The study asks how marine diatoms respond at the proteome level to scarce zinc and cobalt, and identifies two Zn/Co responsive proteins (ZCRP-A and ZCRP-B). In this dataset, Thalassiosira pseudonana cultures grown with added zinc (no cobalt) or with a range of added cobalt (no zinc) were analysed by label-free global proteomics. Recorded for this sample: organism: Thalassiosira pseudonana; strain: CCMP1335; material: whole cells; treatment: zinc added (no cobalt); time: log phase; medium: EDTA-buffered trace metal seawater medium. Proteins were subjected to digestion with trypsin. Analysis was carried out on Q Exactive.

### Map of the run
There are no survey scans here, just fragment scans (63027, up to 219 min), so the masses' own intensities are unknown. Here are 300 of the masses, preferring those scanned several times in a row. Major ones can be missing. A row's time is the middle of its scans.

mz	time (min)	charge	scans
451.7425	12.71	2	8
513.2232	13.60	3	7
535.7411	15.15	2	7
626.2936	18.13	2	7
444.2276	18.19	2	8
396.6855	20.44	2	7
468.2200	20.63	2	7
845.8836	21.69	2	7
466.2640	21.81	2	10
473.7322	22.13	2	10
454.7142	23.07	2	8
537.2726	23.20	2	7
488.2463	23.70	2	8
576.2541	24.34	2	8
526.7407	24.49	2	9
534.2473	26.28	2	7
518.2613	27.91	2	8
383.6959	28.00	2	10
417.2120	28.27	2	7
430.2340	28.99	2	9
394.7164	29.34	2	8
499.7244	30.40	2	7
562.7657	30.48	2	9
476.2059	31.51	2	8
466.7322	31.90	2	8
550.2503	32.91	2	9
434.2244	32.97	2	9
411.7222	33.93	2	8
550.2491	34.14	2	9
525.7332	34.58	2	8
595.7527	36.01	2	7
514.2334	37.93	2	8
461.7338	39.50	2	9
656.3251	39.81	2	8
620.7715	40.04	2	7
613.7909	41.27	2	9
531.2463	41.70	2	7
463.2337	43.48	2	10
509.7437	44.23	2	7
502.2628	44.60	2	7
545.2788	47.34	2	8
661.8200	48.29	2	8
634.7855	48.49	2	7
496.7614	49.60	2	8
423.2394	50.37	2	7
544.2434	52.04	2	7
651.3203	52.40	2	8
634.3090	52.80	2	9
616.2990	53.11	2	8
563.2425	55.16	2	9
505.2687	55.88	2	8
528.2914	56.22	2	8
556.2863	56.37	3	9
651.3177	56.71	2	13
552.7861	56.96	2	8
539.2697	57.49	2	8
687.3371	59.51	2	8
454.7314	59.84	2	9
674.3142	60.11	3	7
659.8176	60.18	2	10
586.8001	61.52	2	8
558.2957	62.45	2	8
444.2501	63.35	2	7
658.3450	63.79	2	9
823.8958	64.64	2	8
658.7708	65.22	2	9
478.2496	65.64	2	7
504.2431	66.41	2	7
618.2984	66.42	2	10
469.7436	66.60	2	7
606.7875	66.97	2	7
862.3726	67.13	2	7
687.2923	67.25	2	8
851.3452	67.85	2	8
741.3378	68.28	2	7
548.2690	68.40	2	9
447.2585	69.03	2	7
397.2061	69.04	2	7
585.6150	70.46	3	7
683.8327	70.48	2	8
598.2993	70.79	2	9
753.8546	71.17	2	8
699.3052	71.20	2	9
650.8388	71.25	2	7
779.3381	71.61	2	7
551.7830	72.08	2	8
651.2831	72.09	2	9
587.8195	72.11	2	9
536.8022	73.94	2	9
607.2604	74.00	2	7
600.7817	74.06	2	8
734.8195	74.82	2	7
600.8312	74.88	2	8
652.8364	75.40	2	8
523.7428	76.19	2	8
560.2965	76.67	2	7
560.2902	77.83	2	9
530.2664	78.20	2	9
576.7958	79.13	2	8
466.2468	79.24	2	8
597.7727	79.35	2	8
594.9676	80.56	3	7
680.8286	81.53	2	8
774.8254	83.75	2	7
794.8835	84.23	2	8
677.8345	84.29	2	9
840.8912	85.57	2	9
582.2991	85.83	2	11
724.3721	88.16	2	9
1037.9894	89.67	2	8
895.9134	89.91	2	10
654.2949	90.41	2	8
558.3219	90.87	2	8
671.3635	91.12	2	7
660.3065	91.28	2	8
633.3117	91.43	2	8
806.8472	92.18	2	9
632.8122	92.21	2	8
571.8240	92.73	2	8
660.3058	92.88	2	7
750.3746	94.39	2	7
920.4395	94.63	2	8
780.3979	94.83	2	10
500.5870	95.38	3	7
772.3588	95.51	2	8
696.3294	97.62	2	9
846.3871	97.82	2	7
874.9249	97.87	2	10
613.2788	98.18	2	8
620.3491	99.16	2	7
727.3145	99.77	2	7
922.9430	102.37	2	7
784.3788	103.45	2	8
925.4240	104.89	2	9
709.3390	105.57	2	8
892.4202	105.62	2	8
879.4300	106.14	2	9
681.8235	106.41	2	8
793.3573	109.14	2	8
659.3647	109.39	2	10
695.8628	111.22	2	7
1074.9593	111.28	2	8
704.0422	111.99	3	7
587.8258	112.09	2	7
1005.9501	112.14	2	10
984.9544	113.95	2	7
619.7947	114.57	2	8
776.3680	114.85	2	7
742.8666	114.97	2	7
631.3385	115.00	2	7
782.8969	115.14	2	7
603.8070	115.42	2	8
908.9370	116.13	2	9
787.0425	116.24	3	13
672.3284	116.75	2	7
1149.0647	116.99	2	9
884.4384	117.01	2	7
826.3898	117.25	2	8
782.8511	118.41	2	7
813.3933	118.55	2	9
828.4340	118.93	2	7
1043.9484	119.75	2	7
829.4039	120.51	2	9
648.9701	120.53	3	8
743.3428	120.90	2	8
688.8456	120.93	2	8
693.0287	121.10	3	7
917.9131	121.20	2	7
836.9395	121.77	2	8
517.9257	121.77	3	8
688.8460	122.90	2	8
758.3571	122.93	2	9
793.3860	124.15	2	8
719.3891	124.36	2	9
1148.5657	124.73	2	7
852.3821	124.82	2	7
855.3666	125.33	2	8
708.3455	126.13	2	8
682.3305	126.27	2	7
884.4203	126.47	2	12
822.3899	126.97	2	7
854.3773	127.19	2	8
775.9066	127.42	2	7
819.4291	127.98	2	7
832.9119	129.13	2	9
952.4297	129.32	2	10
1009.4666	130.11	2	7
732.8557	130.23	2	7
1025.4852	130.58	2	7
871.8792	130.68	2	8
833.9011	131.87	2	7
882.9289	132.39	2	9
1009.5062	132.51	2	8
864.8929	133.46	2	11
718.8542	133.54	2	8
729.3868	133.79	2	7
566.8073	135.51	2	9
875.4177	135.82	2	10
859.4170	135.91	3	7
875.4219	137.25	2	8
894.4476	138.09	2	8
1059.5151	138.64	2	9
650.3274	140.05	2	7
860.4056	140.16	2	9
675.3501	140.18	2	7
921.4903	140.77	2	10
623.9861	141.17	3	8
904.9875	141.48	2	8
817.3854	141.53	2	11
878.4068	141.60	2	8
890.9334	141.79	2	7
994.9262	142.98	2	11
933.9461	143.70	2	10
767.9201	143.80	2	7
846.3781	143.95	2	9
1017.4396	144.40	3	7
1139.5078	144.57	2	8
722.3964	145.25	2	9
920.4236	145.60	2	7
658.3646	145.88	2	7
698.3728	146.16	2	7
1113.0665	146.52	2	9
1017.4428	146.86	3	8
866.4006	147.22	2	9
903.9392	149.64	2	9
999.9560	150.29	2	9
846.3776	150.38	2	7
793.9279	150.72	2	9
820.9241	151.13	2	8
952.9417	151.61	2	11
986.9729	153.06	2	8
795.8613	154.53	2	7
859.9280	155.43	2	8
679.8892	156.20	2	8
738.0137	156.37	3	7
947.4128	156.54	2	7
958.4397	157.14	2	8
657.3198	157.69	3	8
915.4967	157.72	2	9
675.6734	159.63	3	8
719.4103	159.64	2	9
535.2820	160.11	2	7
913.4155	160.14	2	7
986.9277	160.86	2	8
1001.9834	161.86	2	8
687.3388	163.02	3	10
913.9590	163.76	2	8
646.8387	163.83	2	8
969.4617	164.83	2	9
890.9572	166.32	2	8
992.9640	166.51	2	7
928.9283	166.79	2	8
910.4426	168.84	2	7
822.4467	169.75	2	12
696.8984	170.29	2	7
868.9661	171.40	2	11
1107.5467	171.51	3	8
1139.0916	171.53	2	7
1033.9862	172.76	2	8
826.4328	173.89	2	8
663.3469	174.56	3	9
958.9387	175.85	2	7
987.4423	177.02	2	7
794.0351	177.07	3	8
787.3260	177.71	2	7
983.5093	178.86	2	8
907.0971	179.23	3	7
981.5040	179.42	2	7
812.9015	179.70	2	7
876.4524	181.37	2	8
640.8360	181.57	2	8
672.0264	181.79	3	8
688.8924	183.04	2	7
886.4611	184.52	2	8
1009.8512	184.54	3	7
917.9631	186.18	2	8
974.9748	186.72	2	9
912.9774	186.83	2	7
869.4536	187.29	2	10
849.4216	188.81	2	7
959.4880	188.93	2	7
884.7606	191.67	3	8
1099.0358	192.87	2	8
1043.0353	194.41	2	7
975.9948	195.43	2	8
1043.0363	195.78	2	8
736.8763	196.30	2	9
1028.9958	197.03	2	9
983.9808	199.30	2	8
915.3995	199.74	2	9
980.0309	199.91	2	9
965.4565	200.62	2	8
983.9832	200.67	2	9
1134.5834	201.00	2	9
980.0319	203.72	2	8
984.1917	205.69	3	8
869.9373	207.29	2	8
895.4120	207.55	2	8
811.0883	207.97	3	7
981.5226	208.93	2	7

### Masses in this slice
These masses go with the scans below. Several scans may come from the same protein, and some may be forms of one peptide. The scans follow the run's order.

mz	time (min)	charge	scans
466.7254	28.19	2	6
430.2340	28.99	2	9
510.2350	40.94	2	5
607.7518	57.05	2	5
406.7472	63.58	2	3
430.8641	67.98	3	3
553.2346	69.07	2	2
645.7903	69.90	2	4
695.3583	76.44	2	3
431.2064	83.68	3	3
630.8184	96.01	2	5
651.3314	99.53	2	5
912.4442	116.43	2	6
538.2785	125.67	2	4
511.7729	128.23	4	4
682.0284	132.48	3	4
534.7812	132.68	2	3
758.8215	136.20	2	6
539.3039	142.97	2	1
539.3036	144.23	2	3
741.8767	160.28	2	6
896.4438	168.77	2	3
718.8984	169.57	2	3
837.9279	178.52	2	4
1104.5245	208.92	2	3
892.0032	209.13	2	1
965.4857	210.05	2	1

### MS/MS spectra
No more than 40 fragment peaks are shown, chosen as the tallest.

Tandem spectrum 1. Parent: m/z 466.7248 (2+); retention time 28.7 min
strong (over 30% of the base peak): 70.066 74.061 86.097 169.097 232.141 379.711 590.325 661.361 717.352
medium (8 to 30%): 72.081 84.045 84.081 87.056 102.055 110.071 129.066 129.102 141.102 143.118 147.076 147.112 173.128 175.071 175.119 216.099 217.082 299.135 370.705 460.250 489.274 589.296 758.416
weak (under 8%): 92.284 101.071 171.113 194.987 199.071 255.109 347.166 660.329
Leading candidate: TNGAELDGR
Conf.: 0.99
Other contenders: none
From: RRM domain-containing protein (THAPSDRAFT_20223, B8CAB9, Thalassiosira pseudonana)
Assigned peaks: 74.061 a1; 84.045 immonium E-H2O; 86.097 immonium L/I; 87.056 immonium N; 102.055 immonium E; 175.119 y1; 199.071 b2-NH3; 216.099 b2; 232.141 y2; 255.109 b3-H2O; 347.166 y3; 460.250 y4; 589.296 y5; 660.329 y6; 717.352 y7

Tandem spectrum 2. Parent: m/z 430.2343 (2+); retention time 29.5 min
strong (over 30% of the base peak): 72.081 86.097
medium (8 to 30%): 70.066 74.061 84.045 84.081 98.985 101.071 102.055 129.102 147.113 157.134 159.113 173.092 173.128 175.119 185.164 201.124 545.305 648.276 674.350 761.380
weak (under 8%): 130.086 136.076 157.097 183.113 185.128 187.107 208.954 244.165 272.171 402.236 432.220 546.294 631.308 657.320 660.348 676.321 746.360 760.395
Leading candidate: VGSAIQER
Conf.: 0.70
Other contenders: none
From: Uncharacterized protein (THAPSDRAFT_4168, B8C144, Thalassiosira pseudonana), if the peptide is right
Assigned peaks: 72.081 immonium V; 84.045 immonium E-H2O; 86.097 immonium L/I; 101.071 immonium Q; 102.055 immonium E; 129.102 a2; 157.097 b2; 157.134 int(AI-CO); 175.119 y1; 185.128 int(AI); 432.220 y3; 545.305 y4; 760.395 y7

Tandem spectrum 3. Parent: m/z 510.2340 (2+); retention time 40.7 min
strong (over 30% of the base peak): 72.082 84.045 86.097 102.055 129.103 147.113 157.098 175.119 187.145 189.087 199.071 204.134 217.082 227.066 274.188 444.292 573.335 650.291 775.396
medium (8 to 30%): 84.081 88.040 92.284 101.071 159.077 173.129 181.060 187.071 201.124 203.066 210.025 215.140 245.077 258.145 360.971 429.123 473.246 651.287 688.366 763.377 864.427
Leading candidate: EDSDEGIVR
Conf.: 0.99
Other contenders: none
From: Elongation factor G, mitochondrial (THAPSDRAFT_25629, B8CET1, Thalassiosira pseudonana)
Assigned peaks: 72.082 immonium V; 84.045 immonium E-H2O; 86.097 immonium L/I; 88.040 immonium D; 102.055 a1; 159.077 int(EG-CO); 175.119 y1; 187.071 int(EG); 203.066 int(DS); 217.082 a2; 227.066 b2-H2O; 245.077 b2; 274.188 y2; 429.123 b4-H2O; 444.292 y4; 573.335 y5; 688.366 y6; 775.396 y7

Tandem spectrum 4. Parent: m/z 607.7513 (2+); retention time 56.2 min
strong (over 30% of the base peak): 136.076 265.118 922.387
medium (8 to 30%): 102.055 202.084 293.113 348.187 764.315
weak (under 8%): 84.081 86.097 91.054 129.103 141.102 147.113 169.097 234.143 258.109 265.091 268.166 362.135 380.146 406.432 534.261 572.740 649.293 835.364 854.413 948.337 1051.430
Leading candidate: YESADDWNSK
Conf.: 0.99
Other contenders: none
From: DJ-1/PfpI domain-containing protein (THAPS_6979, B5YN08, Thalassiosira pseudonana)
Assigned peaks: 84.081 immonium K-NH3; 102.055 immonium E; 129.103 y1-H2O; 136.076 immonium Y; 147.113 y1; 234.143 y2; 265.118 a2; 293.113 b2; 348.187 y3; 362.135 b3-H2O; 380.146 b3; 534.261 y4; 649.293 y5; 764.315 y6; 835.364 y7; 922.387 y8; 1051.430 y9

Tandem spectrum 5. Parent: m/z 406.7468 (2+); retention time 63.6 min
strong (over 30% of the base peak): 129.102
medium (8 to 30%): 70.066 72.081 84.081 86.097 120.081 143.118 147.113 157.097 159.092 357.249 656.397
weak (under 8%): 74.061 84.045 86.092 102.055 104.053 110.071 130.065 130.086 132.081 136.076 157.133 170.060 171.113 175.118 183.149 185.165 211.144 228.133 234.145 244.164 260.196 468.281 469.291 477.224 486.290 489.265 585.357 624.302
Leading candidate: GVAEVLPK
Conf.: 0.90
Other contenders: GVAVELPK [0.05]
The order of two neighbouring residues is in doubt.
From: 26S proteasome regulatory subunit Rpn2 26S subunit, non-atpase (RPN2, B8LBP1, Thalassiosira pseudonana)
Assigned peaks for the leading candidate: 70.066 immonium P; 72.081 immonium V; 84.045 immonium E-H2O; 84.081 immonium K-NH3; 86.097 immonium L/I; 102.055 immonium E; 129.102 a2; 130.086 y1-NH3; 143.118 int(VA-CO); 147.113 y1; 157.097 b2; 171.113 int(VA); 183.149 int(LP-CO); 211.144 int(LP); 228.133 b3; 244.164 y2; 357.249 y3; 585.357 y5; 656.397 y6

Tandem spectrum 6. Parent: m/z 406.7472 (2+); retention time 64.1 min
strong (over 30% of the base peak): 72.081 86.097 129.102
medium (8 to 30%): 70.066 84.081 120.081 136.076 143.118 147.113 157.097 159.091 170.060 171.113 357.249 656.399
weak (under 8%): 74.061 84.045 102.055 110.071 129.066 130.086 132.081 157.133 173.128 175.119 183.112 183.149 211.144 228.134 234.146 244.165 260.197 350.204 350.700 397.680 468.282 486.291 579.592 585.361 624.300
The same precursor as scan 5. Shared peaks include that scan's b2, b3, y1, y2, y3, y5 and y6.
Leading candidate: GVAEVLPK
Conf.: 0.85
Other contenders: GVAVELPK [0.05]
The order of two neighbouring residues is in doubt.
From: 26S proteasome regulatory subunit Rpn2 26S subunit, non-atpase (RPN2, B8LBP1, Thalassiosira pseudonana)
Assigned peaks for the leading candidate: 70.066 immonium P; 72.081 immonium V; 84.045 immonium E-H2O; 84.081 immonium K-NH3; 86.097 immonium L/I; 102.055 immonium E; 129.102 a2; 130.086 y1-NH3; 143.118 int(VA-CO); 147.113 y1; 157.097 b2; 171.113 int(VA); 183.149 int(LP-CO); 211.144 int(LP); 228.134 b3; 244.165 y2; 357.249 y3; 585.361 y5; 656.399 y6

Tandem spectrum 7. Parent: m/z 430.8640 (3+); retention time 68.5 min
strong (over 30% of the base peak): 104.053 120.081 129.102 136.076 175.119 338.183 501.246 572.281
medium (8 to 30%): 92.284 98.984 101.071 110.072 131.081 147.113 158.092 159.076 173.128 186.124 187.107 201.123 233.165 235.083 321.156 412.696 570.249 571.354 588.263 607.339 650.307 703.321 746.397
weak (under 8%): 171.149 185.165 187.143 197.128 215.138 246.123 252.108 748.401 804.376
Leading candidate: GKDDATMAYYR
Conf.: 0.99
Other contenders: none
From: Pt17531-like protein (FCP3, B8CEQ3, Thalassiosira pseudonana)
Assigned peaks: 104.053 immonium M; 136.076 immonium Y; 158.092 y1-NH3; 175.119 y1; 186.124 b2; 321.156 y2-NH3; 338.183 y2; 501.246 y3; 570.249 b6-H2O; 572.281 y4; 588.263 b6; 703.321 y5; 804.376 y6

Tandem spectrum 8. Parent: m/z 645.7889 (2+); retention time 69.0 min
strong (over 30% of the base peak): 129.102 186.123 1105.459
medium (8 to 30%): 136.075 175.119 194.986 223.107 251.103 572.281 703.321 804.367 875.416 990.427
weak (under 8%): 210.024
The same neutral mass as scan 7, at another charge and at about the same time. The peaks in common include that scan's b2, y1, y4, y5 and y6.
Leading candidate: GKDDATMAYYR
Conf.: 0.90
Other contenders: none
From: Pt17531-like protein (FCP3, B8CEQ3, Thalassiosira pseudonana)
Assigned peaks: 136.075 immonium Y; 175.119 y1; 186.123 b2; 572.281 y4; 703.321 y5; 804.367 y6; 875.416 y7; 990.427 y8; 1105.459 y9

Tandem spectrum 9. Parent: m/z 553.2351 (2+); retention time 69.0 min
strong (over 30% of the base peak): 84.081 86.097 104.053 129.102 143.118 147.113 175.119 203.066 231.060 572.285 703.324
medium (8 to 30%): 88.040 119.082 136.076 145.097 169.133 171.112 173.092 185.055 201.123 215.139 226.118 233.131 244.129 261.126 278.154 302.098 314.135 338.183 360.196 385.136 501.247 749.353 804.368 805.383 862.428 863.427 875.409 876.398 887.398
Compared with scan 8, this peptide measures about 185.11 Da lighter. The peaks in common include that scan's y1, y4, y5, y6 and y7.
Leading candidate: DDATMAYYR
Conf.: 0.99
Other contenders: none
From: Pt17531-like protein (FCP3, B8CEQ3, Thalassiosira pseudonana)
Assigned peaks: 88.040 a1; 104.053 immonium M; 136.076 immonium Y; 175.119 y1; 203.066 a2; 231.060 b2; 302.098 b3; 338.183 y2; 385.136 b4-H2O; 501.247 y3; 572.285 y4; 703.324 y5; 804.368 y6; 875.409 y7

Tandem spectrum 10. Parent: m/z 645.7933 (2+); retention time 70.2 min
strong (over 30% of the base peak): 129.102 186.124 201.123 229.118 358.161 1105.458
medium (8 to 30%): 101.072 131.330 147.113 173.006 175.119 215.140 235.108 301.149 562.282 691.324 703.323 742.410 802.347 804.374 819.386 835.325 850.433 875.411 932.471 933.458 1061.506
Same neutral mass as scan 7, at another charge, but 2 min later. Recurring here: scan 7's b2, y1, y5 and y6.
Leading candidate: GKDDATMAYYR
Conf.: 0.99
Other contenders: none
From: Pt17531-like protein (FCP3, B8CEQ3, Thalassiosira pseudonana)
Assigned peaks: 175.119 y1; 186.124 b2; 235.108 b5-H2O++; 301.149 b3; 703.323 y5; 804.374 y6; 875.411 y7; 1105.458 y9

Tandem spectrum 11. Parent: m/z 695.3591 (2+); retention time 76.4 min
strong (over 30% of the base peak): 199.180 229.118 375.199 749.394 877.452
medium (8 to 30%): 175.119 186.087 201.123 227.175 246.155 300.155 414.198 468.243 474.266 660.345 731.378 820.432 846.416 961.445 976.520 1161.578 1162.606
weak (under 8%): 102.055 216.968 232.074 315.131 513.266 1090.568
Leading candidate: VEANVGAPQVSYR
Conf.: 0.99
Other contenders: none
From: Elongation factor G, mitochondrial (THAPSDRAFT_25629, B8CET1, Thalassiosira pseudonana)
Assigned peaks: 102.055 immonium E; 175.119 y1; 186.087 int(AN); 201.123 a2; 229.118 b2; 300.155 b3; 315.131 int(EAN); 375.199 y6++; 414.198 b4; 513.266 b5; 731.378 y6-H2O; 749.394 y6; 820.432 y7; 877.452 y8; 976.520 y9; 1090.568 y10

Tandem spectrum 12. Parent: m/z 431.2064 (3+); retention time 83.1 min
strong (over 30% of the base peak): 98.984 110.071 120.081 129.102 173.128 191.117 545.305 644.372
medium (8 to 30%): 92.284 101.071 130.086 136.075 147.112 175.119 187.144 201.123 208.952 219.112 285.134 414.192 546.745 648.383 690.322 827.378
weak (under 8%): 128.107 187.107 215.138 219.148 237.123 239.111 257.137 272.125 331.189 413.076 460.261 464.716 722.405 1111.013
Leading candidate: TVYTHDDWVR
Conf.: 0.99
Other contenders: none
From: Uncharacterized protein (THAPSDRAFT_4819, B8C0D8, Thalassiosira pseudonana)
Assigned peaks: 110.071 immonium H; 136.075 immonium Y; 173.128 a2; 175.119 y1; 201.123 b2; 414.192 y6++; 460.261 y3; 464.716 y7++; 690.322 y5; 827.378 y6

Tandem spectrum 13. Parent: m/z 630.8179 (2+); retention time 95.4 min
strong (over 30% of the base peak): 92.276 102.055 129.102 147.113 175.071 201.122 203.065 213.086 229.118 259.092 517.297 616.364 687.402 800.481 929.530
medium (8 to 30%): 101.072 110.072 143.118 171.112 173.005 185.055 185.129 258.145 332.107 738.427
Leading candidate: DSEELAVQLEK
Conf.: 0.99
Other contenders: none
From: DJ-1/PfpI domain-containing protein (THAPS_6979, B5YN08, Thalassiosira pseudonana)
Assigned peaks: 101.072 immonium Q; 102.055 immonium E; 129.102 y1-H2O; 143.118 int(AV-CO); 147.113 y1; 171.112 int(AV); 175.071 a2; 185.055 b2-H2O; 185.129 int(LA); 203.065 b2; 258.145 y2-H2O; 259.092 int(EE); 332.107 b3; 517.297 y4; 616.364 y5; 687.402 y6; 800.481 y7; 929.530 y8

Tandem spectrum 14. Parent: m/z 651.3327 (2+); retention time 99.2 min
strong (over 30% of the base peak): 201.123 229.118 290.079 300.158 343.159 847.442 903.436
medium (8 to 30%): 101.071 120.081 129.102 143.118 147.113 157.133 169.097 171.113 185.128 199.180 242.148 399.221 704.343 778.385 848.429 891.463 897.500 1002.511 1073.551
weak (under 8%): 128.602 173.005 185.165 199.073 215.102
Leading candidate: DIAVAQDVDLDK
Conf.: 0.90
Other contenders: none
From: Elongation factor G, mitochondrial (THAPSDRAFT_25629, B8CET1, Thalassiosira pseudonana)
Assigned peaks: 101.071 immonium Q; 129.102 y1-H2O; 143.118 int(AV-CO); 147.113 y1; 157.133 int(IA-CO); 171.113 int(AV); 185.128 int(IA); 201.123 a2; 215.102 int(DV); 229.118 b2; 242.148 int(AVA); 300.158 b3; 343.159 int(QDV); 399.221 b4; 704.343 y6; 903.436 y8; 1002.511 y9; 1073.551 y10

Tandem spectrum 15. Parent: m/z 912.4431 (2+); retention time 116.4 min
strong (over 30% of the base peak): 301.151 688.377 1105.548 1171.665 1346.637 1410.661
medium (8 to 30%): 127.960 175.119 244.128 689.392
Leading candidate: SGVGISSMGVM[Oxidation]NPGLVM[Oxidation]R
Conf.: 0.90
Other contenders: none
From: V-type proton ATPase proteolipid subunit (VAT4, B8BTR9, Thalassiosira pseudonana)
Assigned peaks: 175.119 y1; 244.128 b3; 301.151 b4; 688.377 y6; 1105.548 y10; 1410.661 y13

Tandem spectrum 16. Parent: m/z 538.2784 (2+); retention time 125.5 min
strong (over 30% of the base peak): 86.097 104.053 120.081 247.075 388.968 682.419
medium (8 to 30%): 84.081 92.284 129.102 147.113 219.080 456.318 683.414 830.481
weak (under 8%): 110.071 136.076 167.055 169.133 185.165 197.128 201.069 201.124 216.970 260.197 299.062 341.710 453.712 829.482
Leading candidate: MDFPEPVIK
Conf.: 0.99
Other contenders: none
From: Elongation factor G, mitochondrial (THAPSDRAFT_25629, B8CET1, Thalassiosira pseudonana)
Assigned peaks: 84.081 immonium K-NH3; 86.097 immonium L/I; 104.053 immonium M; 120.081 immonium F; 129.102 y1-H2O; 147.113 y1; 169.133 int(PV-CO); 197.128 int(PV); 219.080 a2; 247.075 b2; 260.197 y2; 341.710 y6++; 456.318 y4; 682.419 y6; 829.482 y7

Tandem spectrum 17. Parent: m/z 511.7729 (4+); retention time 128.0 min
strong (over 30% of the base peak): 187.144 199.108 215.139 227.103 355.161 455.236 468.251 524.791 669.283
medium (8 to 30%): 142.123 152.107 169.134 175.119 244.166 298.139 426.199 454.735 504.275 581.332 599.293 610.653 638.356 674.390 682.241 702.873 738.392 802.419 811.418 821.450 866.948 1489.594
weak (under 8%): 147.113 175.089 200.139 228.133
Leading candidate: LTPEQAENIINAAHRPNR
Conf.: 0.99
Other contenders: none
From: Uncharacterized protein (THAPSDRAFT_4819, B8C0D8, Thalassiosira pseudonana)
Assigned peaks: 175.119 y1; 187.144 a2; 199.108 int(TP); 200.139 int(NI-CO); 215.139 b2; 227.103 int(PE); 228.133 int(NI); 355.161 int(PEQ); 426.199 int(PEQA); 468.251 y8++; 524.791 y9++; 581.332 y10++; 610.653 y16+++; 638.356 y11++; 669.283 int(PEQAEN); 702.873 y12++; 738.392 y13++; 802.419 y14++; 821.450 y7; 866.948 y15++

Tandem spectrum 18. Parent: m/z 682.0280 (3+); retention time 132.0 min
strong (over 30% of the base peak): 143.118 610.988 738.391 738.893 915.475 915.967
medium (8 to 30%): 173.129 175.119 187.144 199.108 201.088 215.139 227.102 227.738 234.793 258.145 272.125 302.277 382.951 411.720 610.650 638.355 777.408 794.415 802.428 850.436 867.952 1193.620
The same neutral mass as scan 17, at another charge, but 4 min later. Shared peaks include scan 17's b2, y1, y11++, y13++, y14++ and y16+++.
Leading candidate: LTPEQAENIINAAHRPNR
Conf.: 0.90
Other contenders: none
From: Uncharacterized protein (THAPSDRAFT_4819, B8C0D8, Thalassiosira pseudonana)
Assigned peaks: 175.119 y1; 187.144 a2; 215.139 b2; 610.650 y16+++; 638.355 y11++; 738.391 y13++; 738.893 y13++ isotope; 802.428 y14++; 915.475 y16++

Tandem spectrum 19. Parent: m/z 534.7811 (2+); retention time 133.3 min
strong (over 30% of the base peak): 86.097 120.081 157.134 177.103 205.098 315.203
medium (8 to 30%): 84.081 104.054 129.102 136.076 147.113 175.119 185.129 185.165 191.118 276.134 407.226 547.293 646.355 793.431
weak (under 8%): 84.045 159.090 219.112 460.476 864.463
Leading candidate: GFAFVTMPAK
Conf.: 0.99
Other contenders: none
From: RRM domain-containing protein (THAPSDRAFT_20223, B8CAB9, Thalassiosira pseudonana)
Assigned peaks: 84.081 immonium K-NH3; 104.054 immonium M; 120.081 immonium F; 129.102 y1-H2O; 147.113 y1; 177.103 a2; 191.118 int(FA-CO); 205.098 b2; 219.112 int(FA); 276.134 b3; 315.203 y3; 547.293 y5; 646.355 y6; 793.431 y7; 864.463 y8

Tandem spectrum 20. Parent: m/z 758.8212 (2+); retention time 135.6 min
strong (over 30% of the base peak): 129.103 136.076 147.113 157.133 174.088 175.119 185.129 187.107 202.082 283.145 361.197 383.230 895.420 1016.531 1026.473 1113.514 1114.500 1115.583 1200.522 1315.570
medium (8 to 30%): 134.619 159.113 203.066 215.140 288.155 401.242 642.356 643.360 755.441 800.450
Leading candidate: NSDSSMEEYIWR
Conf.: 0.99
Other contenders: none
From: Small ribosomal subunit protein uS2 (RSP1, B8BYG9, Thalassiosira pseudonana)
Assigned peaks: 136.076 immonium Y; 174.088 a2; 175.119 y1; 202.082 b2; 203.066 int(SD); 361.197 y2; 895.420 y6; 1026.473 y7; 1113.514 y8; 1200.522 y9; 1315.570 y10

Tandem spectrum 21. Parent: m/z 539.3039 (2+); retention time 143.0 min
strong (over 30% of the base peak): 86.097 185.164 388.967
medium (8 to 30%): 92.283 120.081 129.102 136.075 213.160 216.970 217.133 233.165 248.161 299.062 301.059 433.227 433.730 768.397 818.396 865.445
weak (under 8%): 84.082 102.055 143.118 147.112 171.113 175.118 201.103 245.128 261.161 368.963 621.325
Leading candidate: LVPFMLETK
Conf.: 0.99
Other contenders: none
From: DJ-1/PfpI domain-containing protein (THAPS_6979, B5YN08, Thalassiosira pseudonana)
Assigned peaks: 84.082 immonium K-NH3; 86.097 immonium L/I; 102.055 immonium E; 120.081 immonium F; 129.102 y1-H2O; 147.112 y1; 185.164 a2; 213.160 b2; 217.133 int(PF-CO); 245.128 int(PF); 248.161 y2; 433.227 y7++; 621.325 y5; 768.397 y6; 865.445 y7

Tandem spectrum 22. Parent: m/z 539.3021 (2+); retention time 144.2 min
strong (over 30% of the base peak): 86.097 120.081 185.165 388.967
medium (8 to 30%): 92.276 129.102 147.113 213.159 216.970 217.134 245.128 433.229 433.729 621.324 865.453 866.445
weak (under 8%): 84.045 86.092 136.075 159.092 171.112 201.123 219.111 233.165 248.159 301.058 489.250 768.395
The same precursor as scan 21. The peaks in common include that scan's b2, y1, y2, y5, y6, y7 and y7++.
Leading candidate: LVPFMLETK
Conf.: 0.99
Other contenders: none
From: DJ-1/PfpI domain-containing protein (THAPS_6979, B5YN08, Thalassiosira pseudonana)
Assigned peaks: 84.045 immonium E-H2O; 86.097 immonium L/I; 120.081 immonium F; 129.102 y1-H2O; 147.113 y1; 185.165 a2; 213.159 b2; 217.134 int(PF-CO); 245.128 int(PF); 248.159 y2; 433.229 y7++; 433.729 y7++ isotope; 489.250 int(PFML); 621.324 y5; 768.395 y6; 865.453 y7

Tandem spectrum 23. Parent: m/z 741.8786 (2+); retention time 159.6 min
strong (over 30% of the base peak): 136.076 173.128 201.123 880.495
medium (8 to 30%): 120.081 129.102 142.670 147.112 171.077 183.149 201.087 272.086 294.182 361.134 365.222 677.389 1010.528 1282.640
Leading candidate: LSSDAEPFSALAFK
Conf.: 0.90
Other contenders: none
From: Elongation factor G, mitochondrial (THAPSDRAFT_25629, B8CET1, Thalassiosira pseudonana)
Assigned peaks: 120.081 immonium F; 129.102 y1-H2O; 147.112 y1; 173.128 a2; 201.087 int(AE); 201.123 b2; 294.182 y2; 361.134 int(SSDA); 365.222 y3; 880.495 y8; 1282.640 y12

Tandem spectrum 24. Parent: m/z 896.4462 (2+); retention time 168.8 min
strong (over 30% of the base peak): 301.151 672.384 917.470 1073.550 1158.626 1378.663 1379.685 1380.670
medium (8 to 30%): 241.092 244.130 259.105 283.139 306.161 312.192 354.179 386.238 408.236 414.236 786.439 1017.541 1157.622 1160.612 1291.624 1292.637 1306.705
Compared with scan 15, this peptide measures about 31.99 Da lighter. Shared peaks include that scan's b3 and b4. Moved by the same mass: scan 15's y10 to 1073.550, y13 to 1378.663.
Leading candidate: SGVGISSMGVMNPGLVMR
Conf.: 0.99
Other contenders: none
From: V-type proton ATPase proteolipid subunit (VAT4, B8BTR9, Thalassiosira pseudonana)
Assigned peaks: 244.130 b3; 283.139 b4-H2O; 301.151 b4; 306.161 y2; 386.238 a5; 414.236 b5; 672.384 y6; 786.439 y7; 917.470 y8; 1073.550 y10; 1291.624 y12; 1292.637 y12 isotope; 1378.663 y13

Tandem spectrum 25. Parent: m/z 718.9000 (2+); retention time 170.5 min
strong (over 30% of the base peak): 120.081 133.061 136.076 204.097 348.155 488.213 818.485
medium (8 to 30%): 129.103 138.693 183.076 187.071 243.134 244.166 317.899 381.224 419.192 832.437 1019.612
Leading candidate: [Acetyl]-SAFASLPQVLHPK
Conf.: 0.90
Other contenders: none
From: Small ribosomal subunit protein uS2 (RSP1, B8BYG9, Thalassiosira pseudonana)
Assigned peaks: 120.081 immonium F; 129.103 y1-H2O; 183.076 b2-H2O; 244.166 y2; 348.155 b3; 381.224 y3; 419.192 b4; 488.213 b5-H2O; 818.485 y7

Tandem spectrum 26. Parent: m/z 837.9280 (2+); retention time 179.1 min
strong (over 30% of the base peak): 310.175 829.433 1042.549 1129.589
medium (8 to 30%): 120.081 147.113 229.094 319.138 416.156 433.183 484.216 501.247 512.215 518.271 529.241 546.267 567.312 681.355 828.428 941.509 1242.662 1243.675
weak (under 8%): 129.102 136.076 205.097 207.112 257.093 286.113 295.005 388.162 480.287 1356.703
Leading candidate: FGNNLSTLFNSGIYK
Conf.: 0.99
Other contenders: none
From: Uncharacterized protein (THAPSDRAFT_4819, B8C0D8, Thalassiosira pseudonana)
Assigned peaks: 120.081 immonium F; 129.102 y1-H2O; 136.076 immonium Y; 147.113 y1; 205.097 b2; 229.094 int(NN); 286.113 int(GNN); 310.175 y2; 319.138 b3; 416.156 b4-NH3; 433.183 b4; 480.287 y4; 518.271 a5; 529.241 b5-NH3; 546.267 b5; 567.312 y5; 681.355 y6; 828.428 y7; 941.509 y8; 1042.549 y9; 1129.589 y10; 1242.662 y11; 1243.675 y11 isotope; 1356.703 y12

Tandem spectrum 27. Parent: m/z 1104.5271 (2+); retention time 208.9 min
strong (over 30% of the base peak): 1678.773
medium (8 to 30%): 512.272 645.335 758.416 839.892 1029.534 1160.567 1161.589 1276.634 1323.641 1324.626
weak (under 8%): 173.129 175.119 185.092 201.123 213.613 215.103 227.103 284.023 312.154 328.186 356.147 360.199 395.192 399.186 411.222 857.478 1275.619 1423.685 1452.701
Leading candidate: VDITTPEEYMGDVLGDINAR
Conf.: 0.99
Other contenders: none
From: Elongation factor G, mitochondrial (THAPSDRAFT_25629, B8CET1, Thalassiosira pseudonana)
Assigned peaks: 175.119 y1; 215.103 b2; 227.103 int(PE); 328.186 b3; 356.147 int(PEE); 360.199 y3; 411.222 b4-H2O; 512.272 b5-H2O; 645.335 y6; 758.416 y7; 839.892 y15++; 857.478 y8; 1029.534 y10; 1160.567 y11; 1323.641 y12; 1678.773 y15

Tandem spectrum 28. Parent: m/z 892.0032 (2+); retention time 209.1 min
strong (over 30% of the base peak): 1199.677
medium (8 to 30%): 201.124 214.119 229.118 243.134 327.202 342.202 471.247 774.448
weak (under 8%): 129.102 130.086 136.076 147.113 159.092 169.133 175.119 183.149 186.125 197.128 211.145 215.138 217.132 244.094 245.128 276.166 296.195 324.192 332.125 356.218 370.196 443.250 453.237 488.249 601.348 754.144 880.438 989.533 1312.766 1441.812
Leading candidate: EVIELPLTNPELFIR
Conf.: 0.99
Other contenders: none
From: 26S proteasome ATPase regulatory subunit (RPT4, B8C9V9, Thalassiosira pseudonana)
Assigned peaks: 175.119 y1; 183.149 int(LP-CO); 197.128 int(LT-H2O); 201.124 a2; 211.145 int(LP); 215.138 int(LT); 229.118 b2; 243.134 int(IE); 324.192 b3-H2O; 342.202 b3; 356.218 int(IEL); 443.250 a4; 453.237 b4-H2O; 471.247 b4; 774.448 y6; 989.533 y8; 1199.677 y10; 1312.766 y11; 1441.812 y12

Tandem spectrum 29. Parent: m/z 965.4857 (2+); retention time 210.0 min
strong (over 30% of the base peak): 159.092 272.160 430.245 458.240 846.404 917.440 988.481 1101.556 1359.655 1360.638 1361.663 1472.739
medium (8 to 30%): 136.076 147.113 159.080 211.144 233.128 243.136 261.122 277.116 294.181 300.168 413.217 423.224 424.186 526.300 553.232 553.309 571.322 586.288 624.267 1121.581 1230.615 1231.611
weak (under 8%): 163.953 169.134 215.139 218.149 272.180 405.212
Leading candidate: TGLWIEELAAPYYEFK
Conf.: 0.99
Other contenders: none
From: DJ-1/PfpI domain-containing protein (THAPS_6979, B5YN08, Thalassiosira pseudonana)
Assigned peaks: 136.076 immonium Y; 147.113 y1; 159.092 immonium W; 215.139 int(IE-CO); 233.128 int(PY-CO); 243.136 int(IE); 261.122 int(PY); 272.160 b3; 277.116 int(EF); 294.181 y2; 300.168 int(LW); 405.212 y3-H2O; 423.224 y3; 424.186 int(PYY); 430.245 a4; 458.240 b4; 553.232 int(PYYE); 553.309 b5-H2O; 571.322 b5; 586.288 y4; 846.404 y6; 917.440 y7; 988.481 y8; 1101.556 y9; 1230.615 y10; 1231.611 y10 isotope; 1359.655 y11; 1472.739 y12

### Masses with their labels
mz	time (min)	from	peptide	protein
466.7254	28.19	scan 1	TNGAELDGR	RRM domain-containing protein (B8CAB9)
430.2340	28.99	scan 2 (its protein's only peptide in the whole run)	VGSAIQER (uncertain)	Uncharacterized protein (B8C144), if the peptide is right (rests on one peptide)
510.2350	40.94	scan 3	EDSDEGIVR	Elongation factor G, mitochondrial (B8CET1)
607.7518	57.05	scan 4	YESADDWNSK	DJ-1/PfpI domain-containing protein (B5YN08)
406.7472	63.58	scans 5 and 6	GVAEVLPK	RPN2
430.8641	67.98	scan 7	GKDDATMAYYR	FCP3
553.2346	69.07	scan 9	DDATMAYYR	FCP3
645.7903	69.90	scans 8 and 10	GKDDATMAYYR	FCP3
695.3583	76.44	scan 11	VEANVGAPQVSYR	Elongation factor G, mitochondrial (B8CET1)
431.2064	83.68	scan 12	TVYTHDDWVR	Uncharacterized protein (B8C0D8)
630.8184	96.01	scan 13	DSEELAVQLEK	DJ-1/PfpI domain-containing protein (B5YN08)
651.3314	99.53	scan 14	DIAVAQDVDLDK	Elongation factor G, mitochondrial (B8CET1)
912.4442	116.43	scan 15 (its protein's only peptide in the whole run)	SGVGISSMGVM[Oxidation]NPGLVM[Oxidation]R	VAT4 (rests on one peptide)
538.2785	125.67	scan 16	MDFPEPVIK	Elongation factor G, mitochondrial (B8CET1)
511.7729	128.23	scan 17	LTPEQAENIINAAHRPNR	Uncharacterized protein (B8C0D8)
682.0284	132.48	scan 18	LTPEQAENIINAAHRPNR	Uncharacterized protein (B8C0D8)
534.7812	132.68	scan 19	GFAFVTMPAK	RRM domain-containing protein (B8CAB9)
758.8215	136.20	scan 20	NSDSSMEEYIWR	RSP1
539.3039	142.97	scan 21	LVPFMLETK	DJ-1/PfpI domain-containing protein (B5YN08)
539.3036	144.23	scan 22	LVPFMLETK	DJ-1/PfpI domain-containing protein (B5YN08)
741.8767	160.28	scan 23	LSSDAEPFSALAFK	Elongation factor G, mitochondrial (B8CET1)
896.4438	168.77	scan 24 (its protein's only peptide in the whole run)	SGVGISSMGVMNPGLVMR	VAT4 (rests on one peptide)
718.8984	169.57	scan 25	[Acetyl]-SAFASLPQVLHPK	RSP1
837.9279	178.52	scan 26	FGNNLSTLFNSGIYK	Uncharacterized protein (B8C0D8)
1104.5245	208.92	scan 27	VDITTPEEYMGDVLGDINAR	Elongation factor G, mitochondrial (B8CET1)
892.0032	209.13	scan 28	EVIELPLTNPELFIR	RPT4
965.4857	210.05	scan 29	TGLWIEELAAPYYEFK	DJ-1/PfpI domain-containing protein (B5YN08)

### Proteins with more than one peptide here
- Scans 1 and 19: 2 peptides of RRM domain-containing protein (THAPSDRAFT_20223, B8CAB9, Thalassiosira pseudonana). These scans cover residues 41-50 and 59-67 of its 77 residues.
- Scans 3, 11, 14, 16, 23 and 27: 6 peptides of Elongation factor G, mitochondrial (THAPSDRAFT_25629, B8CET1, Thalassiosira pseudonana). These scans cover residues 64-75, 381-403, 489-497, 559-571 and 700-719 of its 790 residues.
- Scans 4, 13, 21, 22 and 29: 4 peptides of DJ-1/PfpI domain-containing protein (THAPS_6979, B5YN08, Thalassiosira pseudonana). These scans cover residues 40-55, 182-201 and 209-218 of its 247 residues.
- Scans 7, 8, 9 and 10: 2 peptides of Pt17531-like protein (FCP3, B8CEQ3, Thalassiosira pseudonana). These scans cover residues 55-65 of its 196 residues.
- Scans 12, 17, 18 and 26: 3 peptides of Uncharacterized protein (THAPSDRAFT_4819, B8C0D8, Thalassiosira pseudonana). These scans cover residues 25-34, 41-55 and 222-239 of its 390 residues.
- Scans 20 and 25: 2 peptides of Small ribosomal subunit protein uS2 (RSP1, B8BYG9, Thalassiosira pseudonana). These scans cover residues 2-14 and 32-43 of its 243 residues.